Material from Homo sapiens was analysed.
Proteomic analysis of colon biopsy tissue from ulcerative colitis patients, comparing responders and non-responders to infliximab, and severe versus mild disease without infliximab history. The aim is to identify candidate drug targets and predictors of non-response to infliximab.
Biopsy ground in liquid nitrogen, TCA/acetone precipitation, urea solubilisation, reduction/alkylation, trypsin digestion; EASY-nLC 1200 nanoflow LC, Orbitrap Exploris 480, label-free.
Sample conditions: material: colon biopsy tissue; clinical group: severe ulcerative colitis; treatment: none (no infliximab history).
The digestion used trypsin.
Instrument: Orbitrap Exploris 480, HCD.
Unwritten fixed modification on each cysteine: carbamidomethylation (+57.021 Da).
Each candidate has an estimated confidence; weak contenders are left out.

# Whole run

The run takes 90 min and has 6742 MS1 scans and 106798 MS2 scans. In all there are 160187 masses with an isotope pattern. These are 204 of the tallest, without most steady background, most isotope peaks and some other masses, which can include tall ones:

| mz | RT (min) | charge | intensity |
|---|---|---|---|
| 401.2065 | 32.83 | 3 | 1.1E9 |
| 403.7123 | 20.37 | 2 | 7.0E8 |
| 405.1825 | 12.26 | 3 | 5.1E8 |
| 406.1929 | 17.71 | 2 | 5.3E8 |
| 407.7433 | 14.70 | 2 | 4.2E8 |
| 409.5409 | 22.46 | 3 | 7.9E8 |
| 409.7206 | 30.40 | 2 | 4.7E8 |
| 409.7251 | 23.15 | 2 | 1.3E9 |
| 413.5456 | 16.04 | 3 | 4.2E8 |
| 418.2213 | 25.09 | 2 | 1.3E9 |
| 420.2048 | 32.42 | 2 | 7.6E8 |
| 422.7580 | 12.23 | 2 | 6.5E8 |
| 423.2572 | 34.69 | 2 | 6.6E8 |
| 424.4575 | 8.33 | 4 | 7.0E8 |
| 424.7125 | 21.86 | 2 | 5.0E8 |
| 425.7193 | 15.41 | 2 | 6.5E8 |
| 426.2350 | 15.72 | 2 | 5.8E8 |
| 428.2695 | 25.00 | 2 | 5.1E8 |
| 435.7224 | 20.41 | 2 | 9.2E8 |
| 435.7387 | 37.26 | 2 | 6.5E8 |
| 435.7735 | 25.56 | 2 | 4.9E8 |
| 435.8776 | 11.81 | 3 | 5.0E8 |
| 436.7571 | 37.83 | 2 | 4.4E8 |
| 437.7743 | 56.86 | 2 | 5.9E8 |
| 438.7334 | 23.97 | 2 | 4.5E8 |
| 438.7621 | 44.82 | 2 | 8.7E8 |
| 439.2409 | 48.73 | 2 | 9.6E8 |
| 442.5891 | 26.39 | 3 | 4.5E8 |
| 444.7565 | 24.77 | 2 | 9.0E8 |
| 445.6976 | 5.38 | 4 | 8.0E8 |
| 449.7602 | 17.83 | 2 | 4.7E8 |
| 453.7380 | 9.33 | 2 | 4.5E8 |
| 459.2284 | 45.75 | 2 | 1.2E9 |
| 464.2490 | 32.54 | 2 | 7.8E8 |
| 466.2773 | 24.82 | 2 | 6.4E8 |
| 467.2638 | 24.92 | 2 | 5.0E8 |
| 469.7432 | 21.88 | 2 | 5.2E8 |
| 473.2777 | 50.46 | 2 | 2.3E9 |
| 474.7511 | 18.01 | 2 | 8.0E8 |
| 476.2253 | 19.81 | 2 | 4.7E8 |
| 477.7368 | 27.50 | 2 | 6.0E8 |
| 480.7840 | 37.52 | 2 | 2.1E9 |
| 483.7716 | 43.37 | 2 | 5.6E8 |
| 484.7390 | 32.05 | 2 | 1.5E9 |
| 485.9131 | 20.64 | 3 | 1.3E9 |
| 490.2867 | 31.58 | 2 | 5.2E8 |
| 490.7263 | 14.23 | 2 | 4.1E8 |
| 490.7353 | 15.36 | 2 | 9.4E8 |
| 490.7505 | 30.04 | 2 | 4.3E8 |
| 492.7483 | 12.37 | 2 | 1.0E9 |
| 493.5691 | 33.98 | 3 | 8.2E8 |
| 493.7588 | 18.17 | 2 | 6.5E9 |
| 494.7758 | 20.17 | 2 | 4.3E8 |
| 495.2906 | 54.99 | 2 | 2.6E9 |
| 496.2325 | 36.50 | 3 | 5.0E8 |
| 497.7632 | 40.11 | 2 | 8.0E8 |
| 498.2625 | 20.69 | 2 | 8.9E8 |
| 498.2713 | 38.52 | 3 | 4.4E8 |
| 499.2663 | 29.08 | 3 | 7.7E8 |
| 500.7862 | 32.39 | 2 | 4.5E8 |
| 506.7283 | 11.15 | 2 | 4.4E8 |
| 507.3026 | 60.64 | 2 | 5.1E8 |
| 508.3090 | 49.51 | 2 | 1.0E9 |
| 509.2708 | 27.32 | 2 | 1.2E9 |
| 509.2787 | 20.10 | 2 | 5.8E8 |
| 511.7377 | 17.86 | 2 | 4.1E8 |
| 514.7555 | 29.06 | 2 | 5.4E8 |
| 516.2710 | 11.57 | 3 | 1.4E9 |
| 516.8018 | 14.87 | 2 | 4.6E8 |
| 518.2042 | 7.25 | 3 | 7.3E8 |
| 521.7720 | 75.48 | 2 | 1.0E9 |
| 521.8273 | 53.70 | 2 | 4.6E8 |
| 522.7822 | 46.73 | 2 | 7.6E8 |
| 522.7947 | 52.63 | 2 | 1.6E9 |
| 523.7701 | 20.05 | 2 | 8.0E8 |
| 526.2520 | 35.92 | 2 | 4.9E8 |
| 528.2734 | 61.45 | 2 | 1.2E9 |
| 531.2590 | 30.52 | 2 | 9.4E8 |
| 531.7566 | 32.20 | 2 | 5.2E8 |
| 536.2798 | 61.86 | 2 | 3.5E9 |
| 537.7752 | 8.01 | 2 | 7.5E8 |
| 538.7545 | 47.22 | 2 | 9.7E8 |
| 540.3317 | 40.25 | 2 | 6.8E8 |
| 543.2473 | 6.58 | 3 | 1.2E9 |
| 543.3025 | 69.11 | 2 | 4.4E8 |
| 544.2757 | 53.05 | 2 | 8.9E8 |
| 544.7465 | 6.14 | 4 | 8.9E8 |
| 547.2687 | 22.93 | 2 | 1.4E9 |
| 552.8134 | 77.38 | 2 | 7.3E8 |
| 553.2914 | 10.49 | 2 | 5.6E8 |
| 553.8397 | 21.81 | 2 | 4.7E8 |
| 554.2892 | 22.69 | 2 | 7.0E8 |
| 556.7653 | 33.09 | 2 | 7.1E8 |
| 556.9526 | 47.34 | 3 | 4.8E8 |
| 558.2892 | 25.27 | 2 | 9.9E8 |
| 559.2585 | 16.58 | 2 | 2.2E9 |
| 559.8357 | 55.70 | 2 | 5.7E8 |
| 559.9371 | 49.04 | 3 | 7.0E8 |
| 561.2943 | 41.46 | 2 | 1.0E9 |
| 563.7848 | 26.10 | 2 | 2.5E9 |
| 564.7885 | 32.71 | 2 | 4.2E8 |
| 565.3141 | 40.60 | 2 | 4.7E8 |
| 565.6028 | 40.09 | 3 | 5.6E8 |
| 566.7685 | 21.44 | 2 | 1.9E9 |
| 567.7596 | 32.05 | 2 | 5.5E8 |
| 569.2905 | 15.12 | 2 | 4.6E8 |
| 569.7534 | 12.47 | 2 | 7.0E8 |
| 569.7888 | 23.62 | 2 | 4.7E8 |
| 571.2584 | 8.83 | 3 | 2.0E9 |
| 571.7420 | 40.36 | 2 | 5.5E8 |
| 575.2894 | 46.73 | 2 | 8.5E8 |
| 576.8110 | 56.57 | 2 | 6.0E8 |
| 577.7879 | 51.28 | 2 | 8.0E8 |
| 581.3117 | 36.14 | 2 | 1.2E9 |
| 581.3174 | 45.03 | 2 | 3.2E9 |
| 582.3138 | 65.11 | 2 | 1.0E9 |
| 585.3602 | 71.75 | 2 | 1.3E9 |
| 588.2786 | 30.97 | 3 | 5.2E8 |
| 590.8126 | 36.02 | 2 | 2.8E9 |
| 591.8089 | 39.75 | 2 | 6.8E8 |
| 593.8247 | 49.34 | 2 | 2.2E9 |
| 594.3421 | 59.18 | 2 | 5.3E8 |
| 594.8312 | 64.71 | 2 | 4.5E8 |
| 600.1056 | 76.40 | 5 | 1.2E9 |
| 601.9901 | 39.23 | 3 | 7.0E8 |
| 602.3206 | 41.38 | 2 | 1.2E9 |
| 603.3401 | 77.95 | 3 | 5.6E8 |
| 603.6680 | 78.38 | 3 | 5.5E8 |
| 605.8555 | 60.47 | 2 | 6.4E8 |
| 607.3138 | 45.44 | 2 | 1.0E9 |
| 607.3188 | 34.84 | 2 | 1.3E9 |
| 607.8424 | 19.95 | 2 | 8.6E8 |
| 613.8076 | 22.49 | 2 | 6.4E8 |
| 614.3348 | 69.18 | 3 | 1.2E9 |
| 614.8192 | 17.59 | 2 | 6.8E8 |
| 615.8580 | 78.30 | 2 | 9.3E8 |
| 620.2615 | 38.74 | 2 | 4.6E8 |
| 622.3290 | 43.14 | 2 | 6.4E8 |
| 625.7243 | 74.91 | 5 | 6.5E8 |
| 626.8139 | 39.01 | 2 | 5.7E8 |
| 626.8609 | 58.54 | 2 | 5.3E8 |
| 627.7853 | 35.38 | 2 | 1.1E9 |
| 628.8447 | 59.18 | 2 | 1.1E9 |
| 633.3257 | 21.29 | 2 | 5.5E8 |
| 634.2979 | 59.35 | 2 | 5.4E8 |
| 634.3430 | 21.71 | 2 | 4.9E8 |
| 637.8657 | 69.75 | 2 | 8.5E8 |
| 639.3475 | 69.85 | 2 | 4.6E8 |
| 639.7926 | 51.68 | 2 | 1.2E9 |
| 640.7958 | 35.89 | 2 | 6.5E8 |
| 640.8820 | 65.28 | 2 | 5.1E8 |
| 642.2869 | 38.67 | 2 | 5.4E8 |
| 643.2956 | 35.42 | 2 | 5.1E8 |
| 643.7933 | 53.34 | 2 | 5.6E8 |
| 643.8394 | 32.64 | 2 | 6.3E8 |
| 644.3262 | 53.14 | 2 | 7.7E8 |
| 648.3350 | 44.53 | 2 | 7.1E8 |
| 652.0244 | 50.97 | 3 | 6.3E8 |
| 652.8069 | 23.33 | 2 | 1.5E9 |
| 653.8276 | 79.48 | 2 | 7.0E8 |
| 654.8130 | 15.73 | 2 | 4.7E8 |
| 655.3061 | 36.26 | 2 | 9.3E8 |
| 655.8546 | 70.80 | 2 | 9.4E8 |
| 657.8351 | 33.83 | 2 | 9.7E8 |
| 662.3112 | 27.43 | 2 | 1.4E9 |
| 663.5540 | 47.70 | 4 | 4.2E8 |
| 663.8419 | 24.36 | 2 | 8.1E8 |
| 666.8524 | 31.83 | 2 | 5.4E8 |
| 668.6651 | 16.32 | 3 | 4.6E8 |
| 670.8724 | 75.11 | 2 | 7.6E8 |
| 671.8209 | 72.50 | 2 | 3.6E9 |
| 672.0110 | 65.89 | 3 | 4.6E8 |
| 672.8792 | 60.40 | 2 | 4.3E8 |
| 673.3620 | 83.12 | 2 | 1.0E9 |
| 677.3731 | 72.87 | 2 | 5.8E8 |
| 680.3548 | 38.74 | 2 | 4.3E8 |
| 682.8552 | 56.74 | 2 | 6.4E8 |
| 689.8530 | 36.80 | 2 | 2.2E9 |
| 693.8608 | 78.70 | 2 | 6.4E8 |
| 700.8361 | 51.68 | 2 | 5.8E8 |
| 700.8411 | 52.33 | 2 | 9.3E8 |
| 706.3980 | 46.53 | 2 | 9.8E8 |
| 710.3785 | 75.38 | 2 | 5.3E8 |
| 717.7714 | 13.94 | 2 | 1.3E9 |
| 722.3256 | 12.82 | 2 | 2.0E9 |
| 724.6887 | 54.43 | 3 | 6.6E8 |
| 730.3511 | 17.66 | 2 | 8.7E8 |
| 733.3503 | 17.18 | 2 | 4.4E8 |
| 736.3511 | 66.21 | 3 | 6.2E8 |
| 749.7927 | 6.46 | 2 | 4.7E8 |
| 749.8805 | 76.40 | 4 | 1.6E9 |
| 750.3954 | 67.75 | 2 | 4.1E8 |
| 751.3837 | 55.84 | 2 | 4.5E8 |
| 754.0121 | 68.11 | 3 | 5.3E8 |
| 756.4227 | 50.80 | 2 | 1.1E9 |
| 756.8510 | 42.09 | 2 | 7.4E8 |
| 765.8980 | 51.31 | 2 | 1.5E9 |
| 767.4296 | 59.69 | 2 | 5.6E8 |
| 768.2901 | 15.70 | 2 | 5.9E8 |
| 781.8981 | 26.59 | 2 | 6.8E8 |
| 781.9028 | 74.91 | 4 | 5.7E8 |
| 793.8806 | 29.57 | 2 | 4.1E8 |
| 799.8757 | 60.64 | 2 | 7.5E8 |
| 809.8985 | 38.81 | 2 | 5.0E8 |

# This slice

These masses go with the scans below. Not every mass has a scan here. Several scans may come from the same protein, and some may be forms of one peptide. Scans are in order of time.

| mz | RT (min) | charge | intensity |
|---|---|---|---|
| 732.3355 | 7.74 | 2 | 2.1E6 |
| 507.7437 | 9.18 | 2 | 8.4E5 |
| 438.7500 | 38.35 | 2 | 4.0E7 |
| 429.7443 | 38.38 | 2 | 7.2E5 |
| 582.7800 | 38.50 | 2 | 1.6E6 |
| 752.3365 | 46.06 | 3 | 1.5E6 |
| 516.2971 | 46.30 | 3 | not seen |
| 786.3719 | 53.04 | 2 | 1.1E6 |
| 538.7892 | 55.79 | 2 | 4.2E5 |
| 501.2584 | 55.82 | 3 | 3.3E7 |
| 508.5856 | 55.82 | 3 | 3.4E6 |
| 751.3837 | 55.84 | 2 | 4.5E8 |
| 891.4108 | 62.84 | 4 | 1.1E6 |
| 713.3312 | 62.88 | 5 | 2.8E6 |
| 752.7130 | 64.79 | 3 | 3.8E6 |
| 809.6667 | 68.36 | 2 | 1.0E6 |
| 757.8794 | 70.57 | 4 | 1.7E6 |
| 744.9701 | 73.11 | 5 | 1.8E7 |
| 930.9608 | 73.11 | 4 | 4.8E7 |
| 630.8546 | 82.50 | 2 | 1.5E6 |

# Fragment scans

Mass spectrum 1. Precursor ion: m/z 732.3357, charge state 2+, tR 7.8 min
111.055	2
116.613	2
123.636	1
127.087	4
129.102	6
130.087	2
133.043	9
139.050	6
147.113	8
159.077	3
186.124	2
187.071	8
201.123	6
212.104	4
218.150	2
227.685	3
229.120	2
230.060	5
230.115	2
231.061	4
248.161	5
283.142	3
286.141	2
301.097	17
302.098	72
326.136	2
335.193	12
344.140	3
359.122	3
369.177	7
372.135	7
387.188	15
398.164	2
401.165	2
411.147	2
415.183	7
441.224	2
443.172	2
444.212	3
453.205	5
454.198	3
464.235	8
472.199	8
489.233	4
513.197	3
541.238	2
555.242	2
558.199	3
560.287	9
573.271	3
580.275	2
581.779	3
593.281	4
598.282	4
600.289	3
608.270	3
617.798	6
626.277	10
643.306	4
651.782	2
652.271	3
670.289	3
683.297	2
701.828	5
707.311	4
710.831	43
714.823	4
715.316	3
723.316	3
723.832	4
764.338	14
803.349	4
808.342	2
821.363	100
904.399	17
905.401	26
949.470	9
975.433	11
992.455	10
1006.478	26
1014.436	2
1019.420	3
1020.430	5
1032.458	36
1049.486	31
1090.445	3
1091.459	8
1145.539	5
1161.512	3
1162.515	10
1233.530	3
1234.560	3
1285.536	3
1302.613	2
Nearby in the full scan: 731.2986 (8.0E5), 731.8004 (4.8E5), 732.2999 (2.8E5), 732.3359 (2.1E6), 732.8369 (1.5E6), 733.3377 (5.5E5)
Fragment annotation: 147.113 y1, 248.161 y2, 335.193 y3, 464.235 y4, 593.281 y5, 764.338 y7, 821.363 y8, 992.455 y9, 1049.486 y10, 187.071 b2, 302.098 b3, 415.183 b4, 472.199 b5, 643.306 b6, 129.102 y1-H2O, 130.087 y1-NH3, 803.349 y8-H2O, 975.433 y9-NH3, 1032.458 y10-NH3, 1145.539 y11-NH3, 573.271 y11-NH3++, 454.198 b5-H2O, 626.277 b6-NH3, 683.297 b7-NH3, 159.077 a2, 387.188 a4, 444.212 a5, 201.123 int. DL-CO, 229.120 int. DL, 231.061 int. DD, 286.141 int. DLG, 401.165 int. DDLG
Assignment: ADDLGK[Carbamyl]GGNEESTK
Confidence in the match: 90%
Next best: none close
Source protein: Superoxide dismutase [Cu-Zn] (SOD1, P00441)

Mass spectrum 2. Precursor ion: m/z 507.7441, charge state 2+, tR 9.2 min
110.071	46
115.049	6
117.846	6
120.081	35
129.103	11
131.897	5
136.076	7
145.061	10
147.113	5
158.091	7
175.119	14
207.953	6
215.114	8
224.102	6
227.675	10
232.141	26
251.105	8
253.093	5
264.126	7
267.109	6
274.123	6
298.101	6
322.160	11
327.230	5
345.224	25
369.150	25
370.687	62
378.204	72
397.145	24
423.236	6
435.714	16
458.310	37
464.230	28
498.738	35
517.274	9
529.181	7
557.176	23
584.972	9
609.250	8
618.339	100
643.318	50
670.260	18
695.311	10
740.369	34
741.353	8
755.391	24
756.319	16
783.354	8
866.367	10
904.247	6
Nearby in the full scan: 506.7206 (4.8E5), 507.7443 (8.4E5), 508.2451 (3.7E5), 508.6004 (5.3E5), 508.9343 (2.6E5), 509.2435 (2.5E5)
Fragment annotation: 175.119 y1, 232.141 y2, 345.224 y3, 458.310 y4, 618.339 y5, 755.391 y6, 378.204 y6++, 435.714 y7++, 464.230 y8++, 145.061 b2, 397.145 b4, 557.176 b5, 670.260 b6, 783.354 b7, 158.091 y1-NH3, 215.114 y2-NH3, 369.150 a4, 529.181 a5, 498.738 precursor-H2O++, 253.093 int. DH, 274.123 int. CI, 110.071 imm. H
Assignment: SGDHCIIGR
Confidence in the match: 99%
Next best: none close
Source protein: Superoxide dismutase [Cu-Zn] (SOD1, P00441)

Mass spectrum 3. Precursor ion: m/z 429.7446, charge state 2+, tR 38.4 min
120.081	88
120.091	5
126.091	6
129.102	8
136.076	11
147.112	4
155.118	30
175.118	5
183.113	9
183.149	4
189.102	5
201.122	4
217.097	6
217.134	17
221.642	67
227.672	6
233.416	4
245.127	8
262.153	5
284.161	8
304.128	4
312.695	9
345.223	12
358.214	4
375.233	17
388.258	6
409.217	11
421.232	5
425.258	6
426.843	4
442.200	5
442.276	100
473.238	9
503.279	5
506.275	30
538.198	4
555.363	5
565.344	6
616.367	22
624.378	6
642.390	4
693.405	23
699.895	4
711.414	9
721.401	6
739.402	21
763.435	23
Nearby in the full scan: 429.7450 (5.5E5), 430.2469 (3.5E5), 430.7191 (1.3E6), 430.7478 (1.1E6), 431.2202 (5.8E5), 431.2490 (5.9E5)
Fragment annotation: 175.118 y1, 345.223 y3, 442.276 y4, 221.642 y4++, 555.363 y5, 642.390 y6, 711.414 y7, 217.097 b2, 304.128 b3, 624.378 y6-H2O, 312.695 y6-H2O++, 693.405 y7-H2O, 189.102 a2, 421.232 precursor-NH3++, 183.113 int. SL-H2O, 201.122 int. SL, 120.081 imm. F
Assignment: FS[Dehydrated]SLPLGR
Confidence in the match: 65%
Next best: FSS[Dehydrated]LPLGR (prob. 20%)
Localization is not certain.
Source protein: Nicotinamide N-methyltransferase (NNMT, P40261)

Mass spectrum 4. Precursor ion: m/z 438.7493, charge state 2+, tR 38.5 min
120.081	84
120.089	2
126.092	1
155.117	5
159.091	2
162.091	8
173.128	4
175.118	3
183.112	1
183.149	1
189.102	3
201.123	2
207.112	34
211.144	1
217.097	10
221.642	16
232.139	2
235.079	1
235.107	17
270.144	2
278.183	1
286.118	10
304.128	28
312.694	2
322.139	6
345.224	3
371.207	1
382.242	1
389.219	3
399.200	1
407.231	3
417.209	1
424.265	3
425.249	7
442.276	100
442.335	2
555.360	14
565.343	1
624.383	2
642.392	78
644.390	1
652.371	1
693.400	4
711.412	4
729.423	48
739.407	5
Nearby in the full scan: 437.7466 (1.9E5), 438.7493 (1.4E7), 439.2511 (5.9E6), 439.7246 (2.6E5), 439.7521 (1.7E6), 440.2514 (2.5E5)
Fragment annotation: 175.118 y1, 232.139 y2, 345.224 y3, 442.276 y4, 221.642 y4++, 555.360 y5, 278.183 y5++, 642.392 y6, 729.423 y7, 235.107 b2, 322.139 b3, 424.265 y4-H2O, 425.249 y4-NH3, 624.383 y6-H2O, 312.694 y6-H2O++, 711.412 y7-H2O, 217.097 b2-H2O, 304.128 b3-H2O, 417.209 b4-H2O, 207.112 a2, 173.128 int. SL-CO, 183.112 int. SL-H2O, 183.149 int. LP-CO, 201.123 int. SL, 211.144 int. LP, 120.081 imm. F
Assignment: FSSLPLGR
Confidence in the match: 99%
Next best: none close
Source protein: Nicotinamide N-methyltransferase (NNMT, P40261)

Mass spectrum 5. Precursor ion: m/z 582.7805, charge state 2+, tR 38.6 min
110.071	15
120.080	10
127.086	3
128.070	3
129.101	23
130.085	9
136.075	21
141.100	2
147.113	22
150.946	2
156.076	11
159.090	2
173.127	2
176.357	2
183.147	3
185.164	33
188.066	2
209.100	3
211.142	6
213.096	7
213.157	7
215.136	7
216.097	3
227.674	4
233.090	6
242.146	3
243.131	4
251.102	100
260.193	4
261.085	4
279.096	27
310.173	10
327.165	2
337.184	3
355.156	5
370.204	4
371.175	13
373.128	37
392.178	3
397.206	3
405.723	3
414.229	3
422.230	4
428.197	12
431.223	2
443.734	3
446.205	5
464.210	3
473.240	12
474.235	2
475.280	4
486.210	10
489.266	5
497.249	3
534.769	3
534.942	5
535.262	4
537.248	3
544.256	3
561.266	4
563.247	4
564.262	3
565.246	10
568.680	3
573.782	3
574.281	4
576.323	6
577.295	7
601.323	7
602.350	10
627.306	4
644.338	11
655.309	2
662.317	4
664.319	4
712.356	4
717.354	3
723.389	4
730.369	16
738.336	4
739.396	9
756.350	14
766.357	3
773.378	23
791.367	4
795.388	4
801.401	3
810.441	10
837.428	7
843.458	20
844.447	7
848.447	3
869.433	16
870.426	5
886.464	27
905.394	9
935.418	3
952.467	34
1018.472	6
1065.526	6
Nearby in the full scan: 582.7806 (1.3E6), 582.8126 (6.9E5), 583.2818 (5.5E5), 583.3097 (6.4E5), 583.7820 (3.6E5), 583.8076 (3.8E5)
Fragment annotation: 147.113 y1, 310.173 y2, 473.240 y3, 644.338 y4, 773.378 y5, 886.464 y6, 443.734 y6++, 279.096 b2, 392.178 b3, 428.197 b6++, 129.101 y1-H2O, 130.085 y1-NH3, 627.306 y4-NH3, 756.350 y5-NH3, 869.433 y6-NH3, 261.085 b2-H2O, 251.102 a2, 573.782 precursor-H2O++, 446.205 int. EK[Carbamyl]Y-H2O, 464.210 int. EK[Carbamyl]Y, 577.295 int. YLEK[Carbamyl], 136.075 imm. Y
Assignment: DYLEK[Carbamyl]YYK
Confidence in the match: 90%
Next best: none close
Source protein: Nicotinamide N-methyltransferase (NNMT, P40261)

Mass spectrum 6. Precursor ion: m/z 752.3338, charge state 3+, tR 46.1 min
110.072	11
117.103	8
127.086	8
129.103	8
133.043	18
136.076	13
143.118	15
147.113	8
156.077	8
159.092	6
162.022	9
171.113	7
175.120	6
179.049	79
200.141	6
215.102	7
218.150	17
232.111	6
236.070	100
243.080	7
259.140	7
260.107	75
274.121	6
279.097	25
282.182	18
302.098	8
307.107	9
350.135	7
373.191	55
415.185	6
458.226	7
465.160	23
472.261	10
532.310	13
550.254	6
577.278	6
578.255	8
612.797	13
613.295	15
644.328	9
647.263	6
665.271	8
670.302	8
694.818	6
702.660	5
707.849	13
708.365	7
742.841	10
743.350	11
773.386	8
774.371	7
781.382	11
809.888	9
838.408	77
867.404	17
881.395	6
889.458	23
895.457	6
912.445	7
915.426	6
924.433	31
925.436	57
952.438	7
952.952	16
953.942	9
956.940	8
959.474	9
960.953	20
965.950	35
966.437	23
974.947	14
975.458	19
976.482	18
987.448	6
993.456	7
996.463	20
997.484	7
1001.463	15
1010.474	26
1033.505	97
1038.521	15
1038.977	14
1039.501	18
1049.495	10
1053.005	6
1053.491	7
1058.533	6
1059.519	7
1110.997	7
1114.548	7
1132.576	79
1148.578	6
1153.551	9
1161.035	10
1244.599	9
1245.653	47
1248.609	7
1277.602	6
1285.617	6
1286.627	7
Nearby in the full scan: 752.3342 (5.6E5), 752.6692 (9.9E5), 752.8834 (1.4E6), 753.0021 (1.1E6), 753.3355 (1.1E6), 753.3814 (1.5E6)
Fragment annotation: 179.049 y1, 236.070 y2, 307.107 y3, 171.113 b2, 458.226 b5, 708.365 b7, 912.445 b9, 1049.495 b10, 1148.578 b11, 707.849 b13++, 781.382 b14++, 809.888 b15++, 867.404 b16++, 924.433 b17++, 974.947 b18++, 1010.474 b19++, 1038.977 b20++, 915.426 b17-H2O++, 965.950 b18-H2O++, 966.437 b18-NH3++, 1001.463 b19-H2O++, 143.118 a2, 110.072 imm. H, 133.043 imm. C(cam)
Assignment: GLTEGLHGFHVHEFGDNTAGC
Confidence in the match: 99%
Next best: none close
Source protein: Superoxide dismutase [Cu-Zn] (SOD1, P00441)

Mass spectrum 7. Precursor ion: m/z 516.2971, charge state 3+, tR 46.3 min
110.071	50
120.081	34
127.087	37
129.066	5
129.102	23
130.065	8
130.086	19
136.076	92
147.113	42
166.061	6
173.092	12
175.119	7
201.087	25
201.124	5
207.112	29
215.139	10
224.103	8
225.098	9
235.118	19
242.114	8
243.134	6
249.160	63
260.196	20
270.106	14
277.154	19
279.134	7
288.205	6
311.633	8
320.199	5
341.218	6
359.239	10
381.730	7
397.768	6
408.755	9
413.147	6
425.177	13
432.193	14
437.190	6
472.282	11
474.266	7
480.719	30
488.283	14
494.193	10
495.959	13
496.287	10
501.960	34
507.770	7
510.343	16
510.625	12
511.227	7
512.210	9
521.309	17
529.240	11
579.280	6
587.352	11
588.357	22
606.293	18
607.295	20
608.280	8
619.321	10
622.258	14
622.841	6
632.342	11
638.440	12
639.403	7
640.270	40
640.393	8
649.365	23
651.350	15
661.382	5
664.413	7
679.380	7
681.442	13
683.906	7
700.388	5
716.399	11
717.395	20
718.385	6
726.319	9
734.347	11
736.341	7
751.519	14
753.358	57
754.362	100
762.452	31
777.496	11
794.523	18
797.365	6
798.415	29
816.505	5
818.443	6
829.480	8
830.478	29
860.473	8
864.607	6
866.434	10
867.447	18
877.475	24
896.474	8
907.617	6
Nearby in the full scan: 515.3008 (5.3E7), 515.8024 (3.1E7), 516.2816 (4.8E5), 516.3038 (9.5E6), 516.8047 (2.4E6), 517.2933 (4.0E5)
Fragment annotation: 147.113 y1, 260.196 y2, 510.343 y4, 681.442 y5, 341.218 y5++, 794.523 y6, 397.768 y6++, 907.617 y7, 225.098 b2, 425.177 b4, 512.210 b5, 640.270 b6, 753.358 b7, 866.434 b8, 129.102 y1-H2O, 130.086 y1-NH3, 664.413 y5-NH3, 777.496 y6-NH3, 494.193 b5-H2O, 622.258 b6-H2O, 311.633 b6-H2O++, 579.280 b10-NH3++, 510.625 precursor-NH3+++, 110.071 imm. H
Assignment: HSAESQILK[Carbamyl]HLLK
Confidence in the match: 90%
Next best: none close
Source protein: Nicotinamide N-methyltransferase (NNMT, P40261)

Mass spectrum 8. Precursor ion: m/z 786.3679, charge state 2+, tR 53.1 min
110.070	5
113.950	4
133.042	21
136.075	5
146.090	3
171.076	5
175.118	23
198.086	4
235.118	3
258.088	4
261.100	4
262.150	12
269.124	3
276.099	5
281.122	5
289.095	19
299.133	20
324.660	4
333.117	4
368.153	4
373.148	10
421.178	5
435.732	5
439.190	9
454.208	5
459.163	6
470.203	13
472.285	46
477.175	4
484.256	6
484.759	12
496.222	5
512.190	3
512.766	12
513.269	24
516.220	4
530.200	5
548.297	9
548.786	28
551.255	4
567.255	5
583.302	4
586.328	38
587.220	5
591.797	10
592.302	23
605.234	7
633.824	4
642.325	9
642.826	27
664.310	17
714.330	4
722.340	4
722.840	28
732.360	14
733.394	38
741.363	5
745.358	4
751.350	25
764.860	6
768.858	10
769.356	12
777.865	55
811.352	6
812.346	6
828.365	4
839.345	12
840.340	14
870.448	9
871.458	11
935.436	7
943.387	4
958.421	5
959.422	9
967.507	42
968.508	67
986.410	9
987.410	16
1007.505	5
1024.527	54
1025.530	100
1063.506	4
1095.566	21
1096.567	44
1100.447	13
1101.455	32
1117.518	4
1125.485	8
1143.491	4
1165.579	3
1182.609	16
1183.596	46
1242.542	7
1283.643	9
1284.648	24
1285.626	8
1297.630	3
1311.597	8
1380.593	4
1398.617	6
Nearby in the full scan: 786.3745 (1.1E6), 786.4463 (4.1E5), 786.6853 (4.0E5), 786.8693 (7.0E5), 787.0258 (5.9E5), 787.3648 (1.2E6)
Fragment annotation: 175.118 y1, 262.150 y2, 472.285 y4, 586.328 y5, 733.394 y6, 870.448 y7, 435.732 y7++, 967.507 y8, 484.256 y8++, 1024.527 y9, 512.766 y9++, 1095.566 y10, 591.797 y11++, 1283.643 y12, 642.325 y12++, 722.340 y13++, 289.095 b3, 477.175 b5, 605.234 b7, 839.345 b9, 986.410 b10, 1100.447 b11, 1007.505 y9-NH3, 1165.579 y11-NH3, 459.163 b5-H2O, 530.200 b6-H2O, 587.220 b7-H2O, 1380.593 b14-NH3, 261.100 a3, 811.352 a9, 958.421 a10, 110.070 imm. H, 133.042 imm. C(cam)
Assignment: AGCTSAGPHFNPLSR
Confidence in the match: 99%
Next best: none close
Source protein: Superoxide dismutase [Cu-Zn] (SOD1, P00441)

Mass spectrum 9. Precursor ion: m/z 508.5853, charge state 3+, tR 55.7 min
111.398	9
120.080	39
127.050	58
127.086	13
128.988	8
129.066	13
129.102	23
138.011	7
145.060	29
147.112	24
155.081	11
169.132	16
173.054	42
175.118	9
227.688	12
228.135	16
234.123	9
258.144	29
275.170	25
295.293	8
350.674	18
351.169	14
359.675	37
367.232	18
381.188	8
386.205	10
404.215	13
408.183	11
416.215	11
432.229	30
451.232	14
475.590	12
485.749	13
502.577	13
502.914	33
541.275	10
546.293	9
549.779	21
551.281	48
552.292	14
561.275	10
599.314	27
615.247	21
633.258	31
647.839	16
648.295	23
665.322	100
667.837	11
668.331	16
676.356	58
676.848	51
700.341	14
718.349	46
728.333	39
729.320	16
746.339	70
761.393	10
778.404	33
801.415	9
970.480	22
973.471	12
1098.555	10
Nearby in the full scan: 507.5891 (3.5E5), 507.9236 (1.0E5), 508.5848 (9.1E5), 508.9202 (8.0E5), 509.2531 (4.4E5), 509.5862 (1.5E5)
Fragment annotation: none made
Assignment: no peptide assigned

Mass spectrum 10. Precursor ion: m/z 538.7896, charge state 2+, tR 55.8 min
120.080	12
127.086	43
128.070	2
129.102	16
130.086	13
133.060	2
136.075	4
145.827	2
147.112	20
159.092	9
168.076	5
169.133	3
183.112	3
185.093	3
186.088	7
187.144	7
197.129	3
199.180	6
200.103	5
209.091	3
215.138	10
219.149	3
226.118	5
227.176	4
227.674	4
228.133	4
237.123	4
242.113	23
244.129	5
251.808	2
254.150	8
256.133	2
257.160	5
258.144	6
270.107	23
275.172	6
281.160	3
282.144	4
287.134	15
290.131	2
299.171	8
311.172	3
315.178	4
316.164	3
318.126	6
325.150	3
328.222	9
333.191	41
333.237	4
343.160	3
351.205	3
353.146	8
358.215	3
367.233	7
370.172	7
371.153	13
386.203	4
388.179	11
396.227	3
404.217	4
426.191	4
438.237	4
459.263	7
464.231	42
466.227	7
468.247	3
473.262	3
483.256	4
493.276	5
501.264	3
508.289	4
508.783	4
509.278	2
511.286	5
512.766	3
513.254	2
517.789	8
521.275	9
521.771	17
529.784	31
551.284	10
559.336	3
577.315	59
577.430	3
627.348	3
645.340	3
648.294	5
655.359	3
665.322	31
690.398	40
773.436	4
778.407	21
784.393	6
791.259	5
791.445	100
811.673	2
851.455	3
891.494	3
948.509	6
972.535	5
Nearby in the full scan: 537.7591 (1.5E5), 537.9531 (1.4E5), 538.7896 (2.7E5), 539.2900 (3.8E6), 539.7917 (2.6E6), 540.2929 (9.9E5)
Fragment annotation: 147.112 y1, 275.172 y2, 404.217 y3, 551.284 y4, 665.322 y5, 778.407 y6, 891.494 y7, 948.509 y8, 186.088 b2, 299.171 b3, 129.102 y1-H2O, 130.086 y1-NH3, 257.160 y2-H2O, 258.144 y2-NH3, 386.203 y3-H2O, 648.294 y5-NH3, 168.076 b2-H2O, 281.160 b3-H2O, 282.144 b3-NH3, 508.289 b5-H2O, 509.278 b5-NH3, 655.359 b6-H2O, 784.393 b7-H2O, 529.784 precursor-H2O++, 120.080 imm. F
Assignment: QGIINFEQK
Confidence in the match: 99%
Next best: none close
Source protein: Superoxide dismutase [Cu-Zn] (SOD1, P00441)

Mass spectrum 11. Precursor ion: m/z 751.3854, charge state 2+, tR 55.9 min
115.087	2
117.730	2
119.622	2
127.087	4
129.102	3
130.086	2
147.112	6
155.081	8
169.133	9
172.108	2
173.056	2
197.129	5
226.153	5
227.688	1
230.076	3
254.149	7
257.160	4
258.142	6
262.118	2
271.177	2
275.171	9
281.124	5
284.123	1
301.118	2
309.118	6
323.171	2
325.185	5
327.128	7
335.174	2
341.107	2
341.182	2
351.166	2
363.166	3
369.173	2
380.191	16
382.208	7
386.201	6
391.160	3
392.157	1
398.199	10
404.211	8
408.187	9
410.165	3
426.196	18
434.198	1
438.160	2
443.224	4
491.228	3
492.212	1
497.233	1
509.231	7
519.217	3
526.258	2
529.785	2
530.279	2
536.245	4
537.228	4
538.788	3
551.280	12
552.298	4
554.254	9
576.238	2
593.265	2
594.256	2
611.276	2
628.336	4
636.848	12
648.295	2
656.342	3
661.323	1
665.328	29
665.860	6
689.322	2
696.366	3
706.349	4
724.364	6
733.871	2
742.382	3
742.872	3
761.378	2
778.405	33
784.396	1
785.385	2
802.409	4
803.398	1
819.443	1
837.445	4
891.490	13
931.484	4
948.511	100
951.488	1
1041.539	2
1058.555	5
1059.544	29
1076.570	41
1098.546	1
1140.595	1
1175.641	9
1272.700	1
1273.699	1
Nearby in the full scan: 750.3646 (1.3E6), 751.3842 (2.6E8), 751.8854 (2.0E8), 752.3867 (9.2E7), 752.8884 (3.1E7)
Relative to scan 10, the neutral mass is about 425.19 Da heavier. Shared peaks include that scan's y1, y2, y3, y4, y5, y6, y7 and y8. Shifted by that mass: scan 10's b2 to 611.276 (b7 here), b3 to 724.364 (b8 here).
Fragment annotation: 147.112 y1, 275.171 y2, 404.211 y3, 551.280 y4, 665.328 y5, 778.405 y6, 891.490 y7, 948.511 y8, 1076.570 y9, 538.788 y9++, 1175.641 y10, 1272.700 y11, 636.848 y11++, 173.056 b2, 230.076 b3, 327.128 b4, 426.196 b5, 554.254 b6, 611.276 b7, 724.364 b8, 837.445 b9, 951.488 b10, 1098.546 b11, 129.102 y1-H2O, 130.086 y1-NH3, 257.160 y2-H2O, 258.142 y2-NH3, 386.201 y3-H2O, 648.295 y5-NH3, 761.378 y6-NH3, 931.484 y8-NH3, 1058.555 y9-H2O, 1059.544 y9-NH3, 529.785 y9-H2O++, 530.279 y9-NH3++, 628.336 y11-NH3++, 309.118 b4-H2O, 408.187 b5-H2O, 536.245 b6-H2O, 537.228 b6-NH3, 593.265 b7-H2O, 594.256 b7-NH3, 706.349 b8-H2O, 398.199 a5, 526.258 a6, 696.366 a8, 742.382 precursor-H2O++, 742.872 precursor-NH3++, 127.087 int. GP-CO, 155.081 int. GP, 169.133 int. PV-CO, 197.129 int. PV, 254.149 int. GPV, 262.118 int. NF, 325.185 int. PVQ, 369.173 int. DGPV, 382.208 int. GPVQ, 391.160 int. NFE, 519.217 int. NFEQ, 1273.699 y11 M+1
Assignment: GDGPVQGIINFEQK
Confidence in the match: 99%
Next best: none close
Source protein: Superoxide dismutase [Cu-Zn] (SOD1, P00441)

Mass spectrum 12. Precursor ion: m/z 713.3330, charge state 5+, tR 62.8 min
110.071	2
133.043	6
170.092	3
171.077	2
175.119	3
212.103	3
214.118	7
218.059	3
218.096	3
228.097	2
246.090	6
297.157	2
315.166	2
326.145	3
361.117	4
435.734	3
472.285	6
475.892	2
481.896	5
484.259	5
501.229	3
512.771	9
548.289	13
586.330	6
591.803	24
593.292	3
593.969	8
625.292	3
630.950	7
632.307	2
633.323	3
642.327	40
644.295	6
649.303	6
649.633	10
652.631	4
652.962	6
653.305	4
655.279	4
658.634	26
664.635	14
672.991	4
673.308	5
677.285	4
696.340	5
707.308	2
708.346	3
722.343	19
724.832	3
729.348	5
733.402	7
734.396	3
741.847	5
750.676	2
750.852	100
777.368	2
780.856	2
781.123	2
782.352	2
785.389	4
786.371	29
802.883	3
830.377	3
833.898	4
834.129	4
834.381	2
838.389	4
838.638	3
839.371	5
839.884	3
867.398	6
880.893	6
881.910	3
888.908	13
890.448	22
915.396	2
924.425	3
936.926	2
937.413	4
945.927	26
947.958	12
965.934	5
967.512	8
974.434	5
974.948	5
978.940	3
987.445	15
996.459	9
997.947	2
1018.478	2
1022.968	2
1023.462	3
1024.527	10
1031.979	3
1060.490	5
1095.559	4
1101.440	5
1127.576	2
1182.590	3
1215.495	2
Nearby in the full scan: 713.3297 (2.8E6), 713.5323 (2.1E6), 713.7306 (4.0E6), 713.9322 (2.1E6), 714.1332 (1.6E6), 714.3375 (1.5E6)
Against scan 8, the neutral mass is about 1990.91 Da heavier. Shared peaks include scan 8's y8, y8++, y9, y9++, y10, y11++, y12++ and y13++.
Fragment annotation: 175.119 y1, 472.285 y4, 586.330 y5, 733.402 y6, 435.734 y7++, 967.512 y8, 484.259 y8++, 1024.527 y9, 512.771 y9++, 1095.559 y10, 548.289 y10++, 1182.590 y11, 591.803 y11++, 642.327 y12++, 722.343 y13++, 481.896 y13+++, 750.852 y14++, 786.371 y15++, 214.118 b2, 315.166 b3, 501.229 b5, 729.348 b13++, 802.883 b14++, 888.908 b16++, 945.927 b17++, 630.950 b17+++, 996.459 b18++, 664.635 b18+++, 1031.979 b19++, 1060.490 b20++, 633.323 y12-H2O++, 741.847 y14-H2O++, 777.368 y15-H2O++, 297.157 b3-H2O, 936.926 b17-H2O++, 937.413 b17-NH3++, 987.445 b18-H2O++, 1022.968 b19-H2O++, 1023.462 b19-NH3++, 212.103 int. NP, 218.059 int. GC, 110.071 imm. H, 133.043 imm. C(cam)
Assignment: [Carbamyl]-GLTEGLHGFHVHEFGDNTAGCTSAGPHFNPLSR
Confidence in the match: 85%
Next best: none close
Source protein: Superoxide dismutase [Cu-Zn] (SOD1, P00441)

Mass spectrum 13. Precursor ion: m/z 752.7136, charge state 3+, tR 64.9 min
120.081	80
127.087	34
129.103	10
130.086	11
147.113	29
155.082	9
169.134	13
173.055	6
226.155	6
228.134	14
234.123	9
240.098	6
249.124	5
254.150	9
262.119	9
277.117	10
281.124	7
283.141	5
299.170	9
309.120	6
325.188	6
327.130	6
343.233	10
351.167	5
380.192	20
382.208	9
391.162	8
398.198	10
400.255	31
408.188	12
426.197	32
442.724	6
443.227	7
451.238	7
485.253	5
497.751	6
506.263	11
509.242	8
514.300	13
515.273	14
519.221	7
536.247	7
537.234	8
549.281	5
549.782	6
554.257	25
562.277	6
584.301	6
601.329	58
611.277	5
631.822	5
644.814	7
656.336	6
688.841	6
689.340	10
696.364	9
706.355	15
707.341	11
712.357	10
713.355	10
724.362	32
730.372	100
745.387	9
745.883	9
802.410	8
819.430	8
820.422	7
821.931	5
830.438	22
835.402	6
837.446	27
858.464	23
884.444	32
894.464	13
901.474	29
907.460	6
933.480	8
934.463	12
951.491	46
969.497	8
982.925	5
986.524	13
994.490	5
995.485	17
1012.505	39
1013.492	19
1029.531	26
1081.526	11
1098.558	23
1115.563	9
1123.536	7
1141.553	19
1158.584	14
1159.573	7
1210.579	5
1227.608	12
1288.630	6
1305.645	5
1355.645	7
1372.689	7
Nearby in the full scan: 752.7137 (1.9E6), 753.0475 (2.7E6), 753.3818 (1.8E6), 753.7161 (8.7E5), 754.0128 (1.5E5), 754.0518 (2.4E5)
Compared with scan 11, the neutral mass is about 754.36 Da heavier. Recurring here: scan 11's b5, b6, b7, b8, b9, b10, b11 and y1. Shifted by that mass: that scan's y2 to 1029.531 (y9 here), y3 to 1158.584 (y10 here), y4 to 1305.645 (y11 here).
Fragment annotation: 147.113 y1, 343.233 y3, 400.255 y4, 514.300 y5, 601.329 y6, 730.372 y7, 901.474 y8, 451.238 y8++, 1029.531 y9, 515.273 y9++, 1158.584 y10, 1305.645 y11, 173.055 b2, 327.130 b4, 426.197 b5, 554.257 b6, 611.277 b7, 724.362 b8, 837.446 b9, 951.491 b10, 1098.558 b11, 1227.608 b12, 129.103 y1-H2O, 130.086 y1-NH3, 584.301 y6-NH3, 712.357 y7-H2O, 884.444 y8-NH3, 442.724 y8-NH3++, 1012.505 y9-NH3, 506.263 y9-H2O++, 1141.553 y10-NH3, 644.814 y11-NH3++, 907.460 y16-NH3++, 309.120 b4-H2O, 408.188 b5-H2O, 536.247 b6-H2O, 537.234 b6-NH3, 706.355 b8-H2O, 707.341 b8-NH3, 819.430 b9-H2O, 820.422 b9-NH3, 933.480 b10-H2O, 934.463 b10-NH3, 1081.526 b11-NH3, 1210.579 b12-NH3, 696.364 a8, 127.087 int. GP-CO, 155.082 int. GP, 228.134 int. VQ, 234.123 int. NF-CO, 249.124 int. FE-CO, 254.150 int. GPV, 262.119 int. NF, 277.117 int. FE, 299.170 int. QGI, 325.188 int. PVQ, 382.208 int. GPVQ, 391.162 int. NFE, 519.221 int. NFEQ, 120.081 imm. F
Assignment: GDGPVQGIINFEQK[Carbamyl]ESNGPVK
Confidence in the match: 90%
Next best: none close
Source protein: Superoxide dismutase [Cu-Zn] (SOD1, P00441)

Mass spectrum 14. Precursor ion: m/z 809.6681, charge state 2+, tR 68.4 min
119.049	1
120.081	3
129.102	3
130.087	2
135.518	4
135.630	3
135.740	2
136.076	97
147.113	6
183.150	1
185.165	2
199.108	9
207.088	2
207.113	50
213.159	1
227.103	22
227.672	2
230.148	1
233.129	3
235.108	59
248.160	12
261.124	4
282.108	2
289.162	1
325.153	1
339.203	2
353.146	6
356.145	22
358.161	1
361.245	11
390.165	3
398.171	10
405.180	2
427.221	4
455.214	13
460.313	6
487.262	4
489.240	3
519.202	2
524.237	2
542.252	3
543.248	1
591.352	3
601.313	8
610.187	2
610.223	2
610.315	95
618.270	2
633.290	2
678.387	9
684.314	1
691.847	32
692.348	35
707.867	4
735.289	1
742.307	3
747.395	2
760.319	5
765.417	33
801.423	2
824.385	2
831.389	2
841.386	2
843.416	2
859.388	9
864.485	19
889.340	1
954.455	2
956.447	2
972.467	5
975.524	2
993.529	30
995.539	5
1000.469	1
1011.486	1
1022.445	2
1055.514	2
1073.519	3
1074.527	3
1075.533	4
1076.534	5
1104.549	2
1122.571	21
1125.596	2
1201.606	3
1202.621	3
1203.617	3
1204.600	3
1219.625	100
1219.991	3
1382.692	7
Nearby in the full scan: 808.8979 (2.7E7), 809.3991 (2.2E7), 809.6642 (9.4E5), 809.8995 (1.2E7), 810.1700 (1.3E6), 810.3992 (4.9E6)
Fragment annotation: none made
Assignment: unidentified
Several fragments fit a peptide of similar m/z: SFYPEEVSSMVLTK (2+), giving 147.113 y1, 235.108 b2, 248.160 y2, 361.245 y3, 398.171 b3, 460.313 y4, 591.352 y5, 678.387 y6, 765.417 y7, 864.485 y8, 993.529 y9, 1122.571 y10, 1219.625 y11, 1382.692 y12

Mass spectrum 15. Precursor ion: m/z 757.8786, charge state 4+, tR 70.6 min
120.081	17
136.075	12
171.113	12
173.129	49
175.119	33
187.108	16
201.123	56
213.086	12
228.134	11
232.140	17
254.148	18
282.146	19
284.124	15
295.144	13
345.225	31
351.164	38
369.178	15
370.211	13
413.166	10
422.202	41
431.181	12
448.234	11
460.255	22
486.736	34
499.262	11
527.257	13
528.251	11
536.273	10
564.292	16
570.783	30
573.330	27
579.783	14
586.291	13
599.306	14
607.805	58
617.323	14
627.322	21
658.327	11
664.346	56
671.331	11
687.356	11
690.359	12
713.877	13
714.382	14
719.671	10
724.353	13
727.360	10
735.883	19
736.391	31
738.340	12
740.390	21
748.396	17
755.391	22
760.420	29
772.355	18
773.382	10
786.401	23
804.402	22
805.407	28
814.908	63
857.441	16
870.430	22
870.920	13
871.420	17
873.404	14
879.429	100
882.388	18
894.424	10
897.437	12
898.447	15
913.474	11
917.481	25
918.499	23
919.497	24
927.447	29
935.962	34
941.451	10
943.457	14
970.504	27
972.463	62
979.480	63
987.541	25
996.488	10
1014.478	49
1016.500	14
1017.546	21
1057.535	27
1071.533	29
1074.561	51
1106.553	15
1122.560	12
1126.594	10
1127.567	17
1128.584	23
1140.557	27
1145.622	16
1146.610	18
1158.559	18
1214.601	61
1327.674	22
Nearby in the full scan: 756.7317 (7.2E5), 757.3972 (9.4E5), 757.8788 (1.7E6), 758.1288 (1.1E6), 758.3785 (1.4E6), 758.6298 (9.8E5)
Relative to scan 2, the neutral mass is about 2014.01 Da heavier. The peaks in common include that scan's y1, y2, y3 and y6.
Fragment annotation: 175.119 y1, 232.140 y2, 345.225 y3, 755.391 y6, 870.430 y7, 927.447 y8, 1014.478 y9, 1127.567 y10, 564.292 y10++, 1214.601 y11, 607.805 y11++, 1327.674 y12, 664.346 y12++, 713.877 y13++, 814.908 y15++, 879.429 y16++, 935.962 y17++, 979.480 y18++, 943.457 y27+++, 201.123 b2, 786.401 b8, 857.441 b9, 972.463 b10, 486.736 b10++, 1071.533 b11, 536.273 b11++, 1158.559 b12, 579.783 b12++, 804.402 b24+++, 996.488 y9-H2O, 748.396 y14-H2O++, 870.920 y16-NH3++, 254.148 b3-H2O, 369.178 b4-H2O, 527.257 b11-H2O++, 1140.557 b12-H2O, 570.783 b12-H2O++, 627.322 b13-H2O++, 173.129 a2, 171.113 int. VA, 187.108 int. VS, 228.134 int. GVA, 714.382 y13++ M+1, 871.420 y16-NH3++ M+1
Assignment: VTADKDGVADVSIEDSVISLSGDHCIIGR
Confidence in the match: 99%
Next best: none close
Source protein: Superoxide dismutase [Cu-Zn] (SOD1, P00441)

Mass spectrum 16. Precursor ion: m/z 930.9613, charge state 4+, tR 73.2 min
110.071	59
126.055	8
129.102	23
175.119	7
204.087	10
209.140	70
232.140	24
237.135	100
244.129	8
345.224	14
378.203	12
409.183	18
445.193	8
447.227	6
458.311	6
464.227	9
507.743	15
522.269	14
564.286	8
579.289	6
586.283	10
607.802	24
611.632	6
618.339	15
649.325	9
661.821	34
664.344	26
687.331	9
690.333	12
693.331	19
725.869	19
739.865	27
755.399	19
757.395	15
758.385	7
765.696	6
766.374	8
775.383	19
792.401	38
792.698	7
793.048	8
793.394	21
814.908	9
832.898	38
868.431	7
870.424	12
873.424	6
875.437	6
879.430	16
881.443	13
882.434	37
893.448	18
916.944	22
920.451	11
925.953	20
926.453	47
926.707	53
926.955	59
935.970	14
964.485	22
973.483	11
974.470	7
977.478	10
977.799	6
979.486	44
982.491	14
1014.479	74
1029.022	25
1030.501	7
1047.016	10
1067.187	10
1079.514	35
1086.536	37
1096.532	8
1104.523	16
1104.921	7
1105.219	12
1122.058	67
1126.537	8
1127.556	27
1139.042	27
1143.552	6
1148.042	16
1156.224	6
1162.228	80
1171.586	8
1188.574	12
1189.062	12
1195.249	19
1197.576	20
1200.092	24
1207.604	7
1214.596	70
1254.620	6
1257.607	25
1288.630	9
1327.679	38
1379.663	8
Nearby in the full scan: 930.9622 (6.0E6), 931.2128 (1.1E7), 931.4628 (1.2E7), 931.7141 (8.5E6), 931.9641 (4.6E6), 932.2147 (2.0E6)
Compared with scan 15, this peptide measures about 692.33 Da heavier. Shared peaks include scan 15's y11, y11++, y12, y12++, y15++, y16++, y17++ and y18++. Shifted by that mass, divided by the ion's charge: that scan's b2 to 893.448 (b9 here), b10++ to 832.898 (b17++ here), b11++ to 882.434 (b18++ here), b12++ to 925.953 (b19++ here).
Fragment annotation: 175.119 y1, 232.140 y2, 345.224 y3, 458.311 y4, 618.339 y5, 755.399 y6, 378.203 y6++, 870.424 y7, 464.227 y8++, 1014.479 y9, 507.743 y9++, 1127.556 y10, 564.286 y10++, 1214.596 y11, 607.802 y11++, 1327.679 y12, 664.344 y12++, 757.395 y14++, 814.908 y15++, 879.430 y16++, 935.970 y17++, 979.486 y18++, 1029.022 y19++, 1086.536 y20++, 1122.058 y21++, 1171.586 y22++, 1200.092 y23++, 1257.607 y24++, 881.443 y25+++, 1067.187 y31+++, 1162.228 y34+++, 1195.249 y35+++, 237.135 b2, 409.183 b4, 522.269 b5, 579.289 b6, 693.331 b7, 792.401 b8, 893.448 b9, 447.227 b9++, 964.485 b10, 1079.514 b11, 1207.604 b12, 661.821 b13++, 1379.663 b14, 690.333 b14++, 739.865 b15++, 775.383 b16++, 832.898 b17++, 882.434 b18++, 925.953 b19++, 982.491 b20++, 1047.016 b21++, 1104.523 b22++, 1148.042 b23++, 765.696 b23+++, 1197.576 b24++, 875.437 b9-H2O, 766.374 b16-H2O++, 873.424 b18-H2O++, 916.944 b19-H2O++, 973.483 b20-H2O++, 1139.042 b23-H2O++, 1188.574 b24-H2O++, 1189.062 b24-NH3++, 1288.630 b26-H2O++, 209.140 a2, 926.453 precursor-H2O++++, 926.707 precursor-NH3++++, 244.129 int. DK, 445.193 int. SIED, 110.071 imm. H, 926.955 precursor-NH3++++ M+1
Assignment: HVGDLGNVTADKDGVADVSIEDSVISLSGDHCIIGR
Confidence in the match: 99%
Next best: none close
Source protein: Superoxide dismutase [Cu-Zn] (SOD1, P00441)

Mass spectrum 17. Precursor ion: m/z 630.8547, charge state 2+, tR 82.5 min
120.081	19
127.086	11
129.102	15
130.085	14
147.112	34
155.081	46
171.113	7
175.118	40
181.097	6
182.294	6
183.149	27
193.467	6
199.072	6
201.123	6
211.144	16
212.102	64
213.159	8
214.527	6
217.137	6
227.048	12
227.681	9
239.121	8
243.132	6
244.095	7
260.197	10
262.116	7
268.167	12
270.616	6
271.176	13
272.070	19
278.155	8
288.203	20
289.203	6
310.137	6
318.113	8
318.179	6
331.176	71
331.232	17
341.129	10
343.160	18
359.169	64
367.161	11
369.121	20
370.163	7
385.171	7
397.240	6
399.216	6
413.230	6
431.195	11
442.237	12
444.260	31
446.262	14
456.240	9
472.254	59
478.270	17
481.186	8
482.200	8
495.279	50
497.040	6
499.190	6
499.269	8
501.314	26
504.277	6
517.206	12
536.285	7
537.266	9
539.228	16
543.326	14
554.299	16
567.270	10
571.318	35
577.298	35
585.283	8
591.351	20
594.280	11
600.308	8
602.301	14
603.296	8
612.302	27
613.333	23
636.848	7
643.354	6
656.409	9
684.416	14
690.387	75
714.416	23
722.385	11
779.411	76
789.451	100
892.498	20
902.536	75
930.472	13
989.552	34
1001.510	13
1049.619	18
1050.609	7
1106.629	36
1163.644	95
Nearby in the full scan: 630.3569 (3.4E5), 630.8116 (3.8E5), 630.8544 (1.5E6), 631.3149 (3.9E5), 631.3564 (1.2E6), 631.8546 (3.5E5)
Fragment annotation: 147.112 y1, 260.197 y2, 331.232 y3, 446.262 y4, 577.298 y5, 690.387 y6, 789.451 y7, 902.536 y8, 1049.619 y9, 1106.629 y10, 1163.644 y11, 155.081 b2, 212.102 b3, 359.169 b4, 472.254 b5, 571.318 b6, 684.416 b7, 930.472 b9, 1001.510 b10, 129.102 y1-H2O, 130.085 y1-NH3, 127.086 a2, 331.176 a4, 444.260 a5, 543.326 a6, 656.409 a7, 213.159 int. LV, 262.116 int. GGF, 318.113 int. MDA, 318.179 int. GFL, 431.195 int. IMDA, 120.081 imm. F
Assignment: PGGFLVIMDALK
Confidence in the match: 99%
Next best: none close
Source protein: Nicotinamide N-methyltransferase (NNMT, P40261)

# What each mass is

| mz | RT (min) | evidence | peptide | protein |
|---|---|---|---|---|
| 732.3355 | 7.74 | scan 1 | ADDLGK[Carbamyl]GGNEESTK | SOD1 |
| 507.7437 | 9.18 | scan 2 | SGDHCIIGR | SOD1 |
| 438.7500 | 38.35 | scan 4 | FSSLPLGR | NNMT |
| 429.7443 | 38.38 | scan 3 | FS[Dehydrated]SLPLGR (site uncertain) | NNMT |
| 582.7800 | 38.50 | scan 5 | DYLEK[Carbamyl]YYK | NNMT |
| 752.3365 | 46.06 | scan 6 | GLTEGLHGFHVHEFGDNTAGC | SOD1 |
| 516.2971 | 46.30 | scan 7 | HSAESQILK[Carbamyl]HLLK | NNMT |
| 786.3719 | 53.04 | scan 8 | AGCTSAGPHFNPLSR | SOD1 |
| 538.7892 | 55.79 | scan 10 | QGIINFEQK | SOD1 |
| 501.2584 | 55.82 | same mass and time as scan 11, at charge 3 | GDGPVQGIINFEQK | SOD1 |
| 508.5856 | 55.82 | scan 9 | not assigned | - |
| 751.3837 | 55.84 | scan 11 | GDGPVQGIINFEQK | SOD1 |
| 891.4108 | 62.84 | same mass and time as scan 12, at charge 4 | [Carbamyl]-GLTEGLHGFHVHEFGDNTAGCTSAGPHFNPLSR | SOD1 |
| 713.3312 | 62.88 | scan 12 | [Carbamyl]-GLTEGLHGFHVHEFGDNTAGCTSAGPHFNPLSR | SOD1 |
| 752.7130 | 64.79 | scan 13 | GDGPVQGIINFEQK[Carbamyl]ESNGPVK | SOD1 |
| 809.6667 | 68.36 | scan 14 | not assigned | - |
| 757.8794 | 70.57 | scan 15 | VTADKDGVADVSIEDSVISLSGDHCIIGR | SOD1 |
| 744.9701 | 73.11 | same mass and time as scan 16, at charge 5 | HVGDLGNVTADKDGVADVSIEDSVISLSGDHCIIGR | SOD1 |
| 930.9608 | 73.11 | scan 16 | HVGDLGNVTADKDGVADVSIEDSVISLSGDHCIIGR | SOD1 |
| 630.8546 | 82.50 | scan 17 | PGGFLVIMDALK | NNMT |

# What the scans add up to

- Scans 1, 2, 6, 8, 10, 11, 12, 13, 15 and 16: 10 peptides of Superoxide dismutase [Cu-Zn] (SOD1, P00441). These scans cover residues 11-31, 38-70, 81-116 and 124-137 of its 154 residues.
- Scans 3, 4, 5, 7 and 17: 4 peptides of Nicotinamide N-methyltransferase (NNMT, P40261). These scans cover residues 19-26, 31-43, 189-200 and 211-218 of its 264 residues.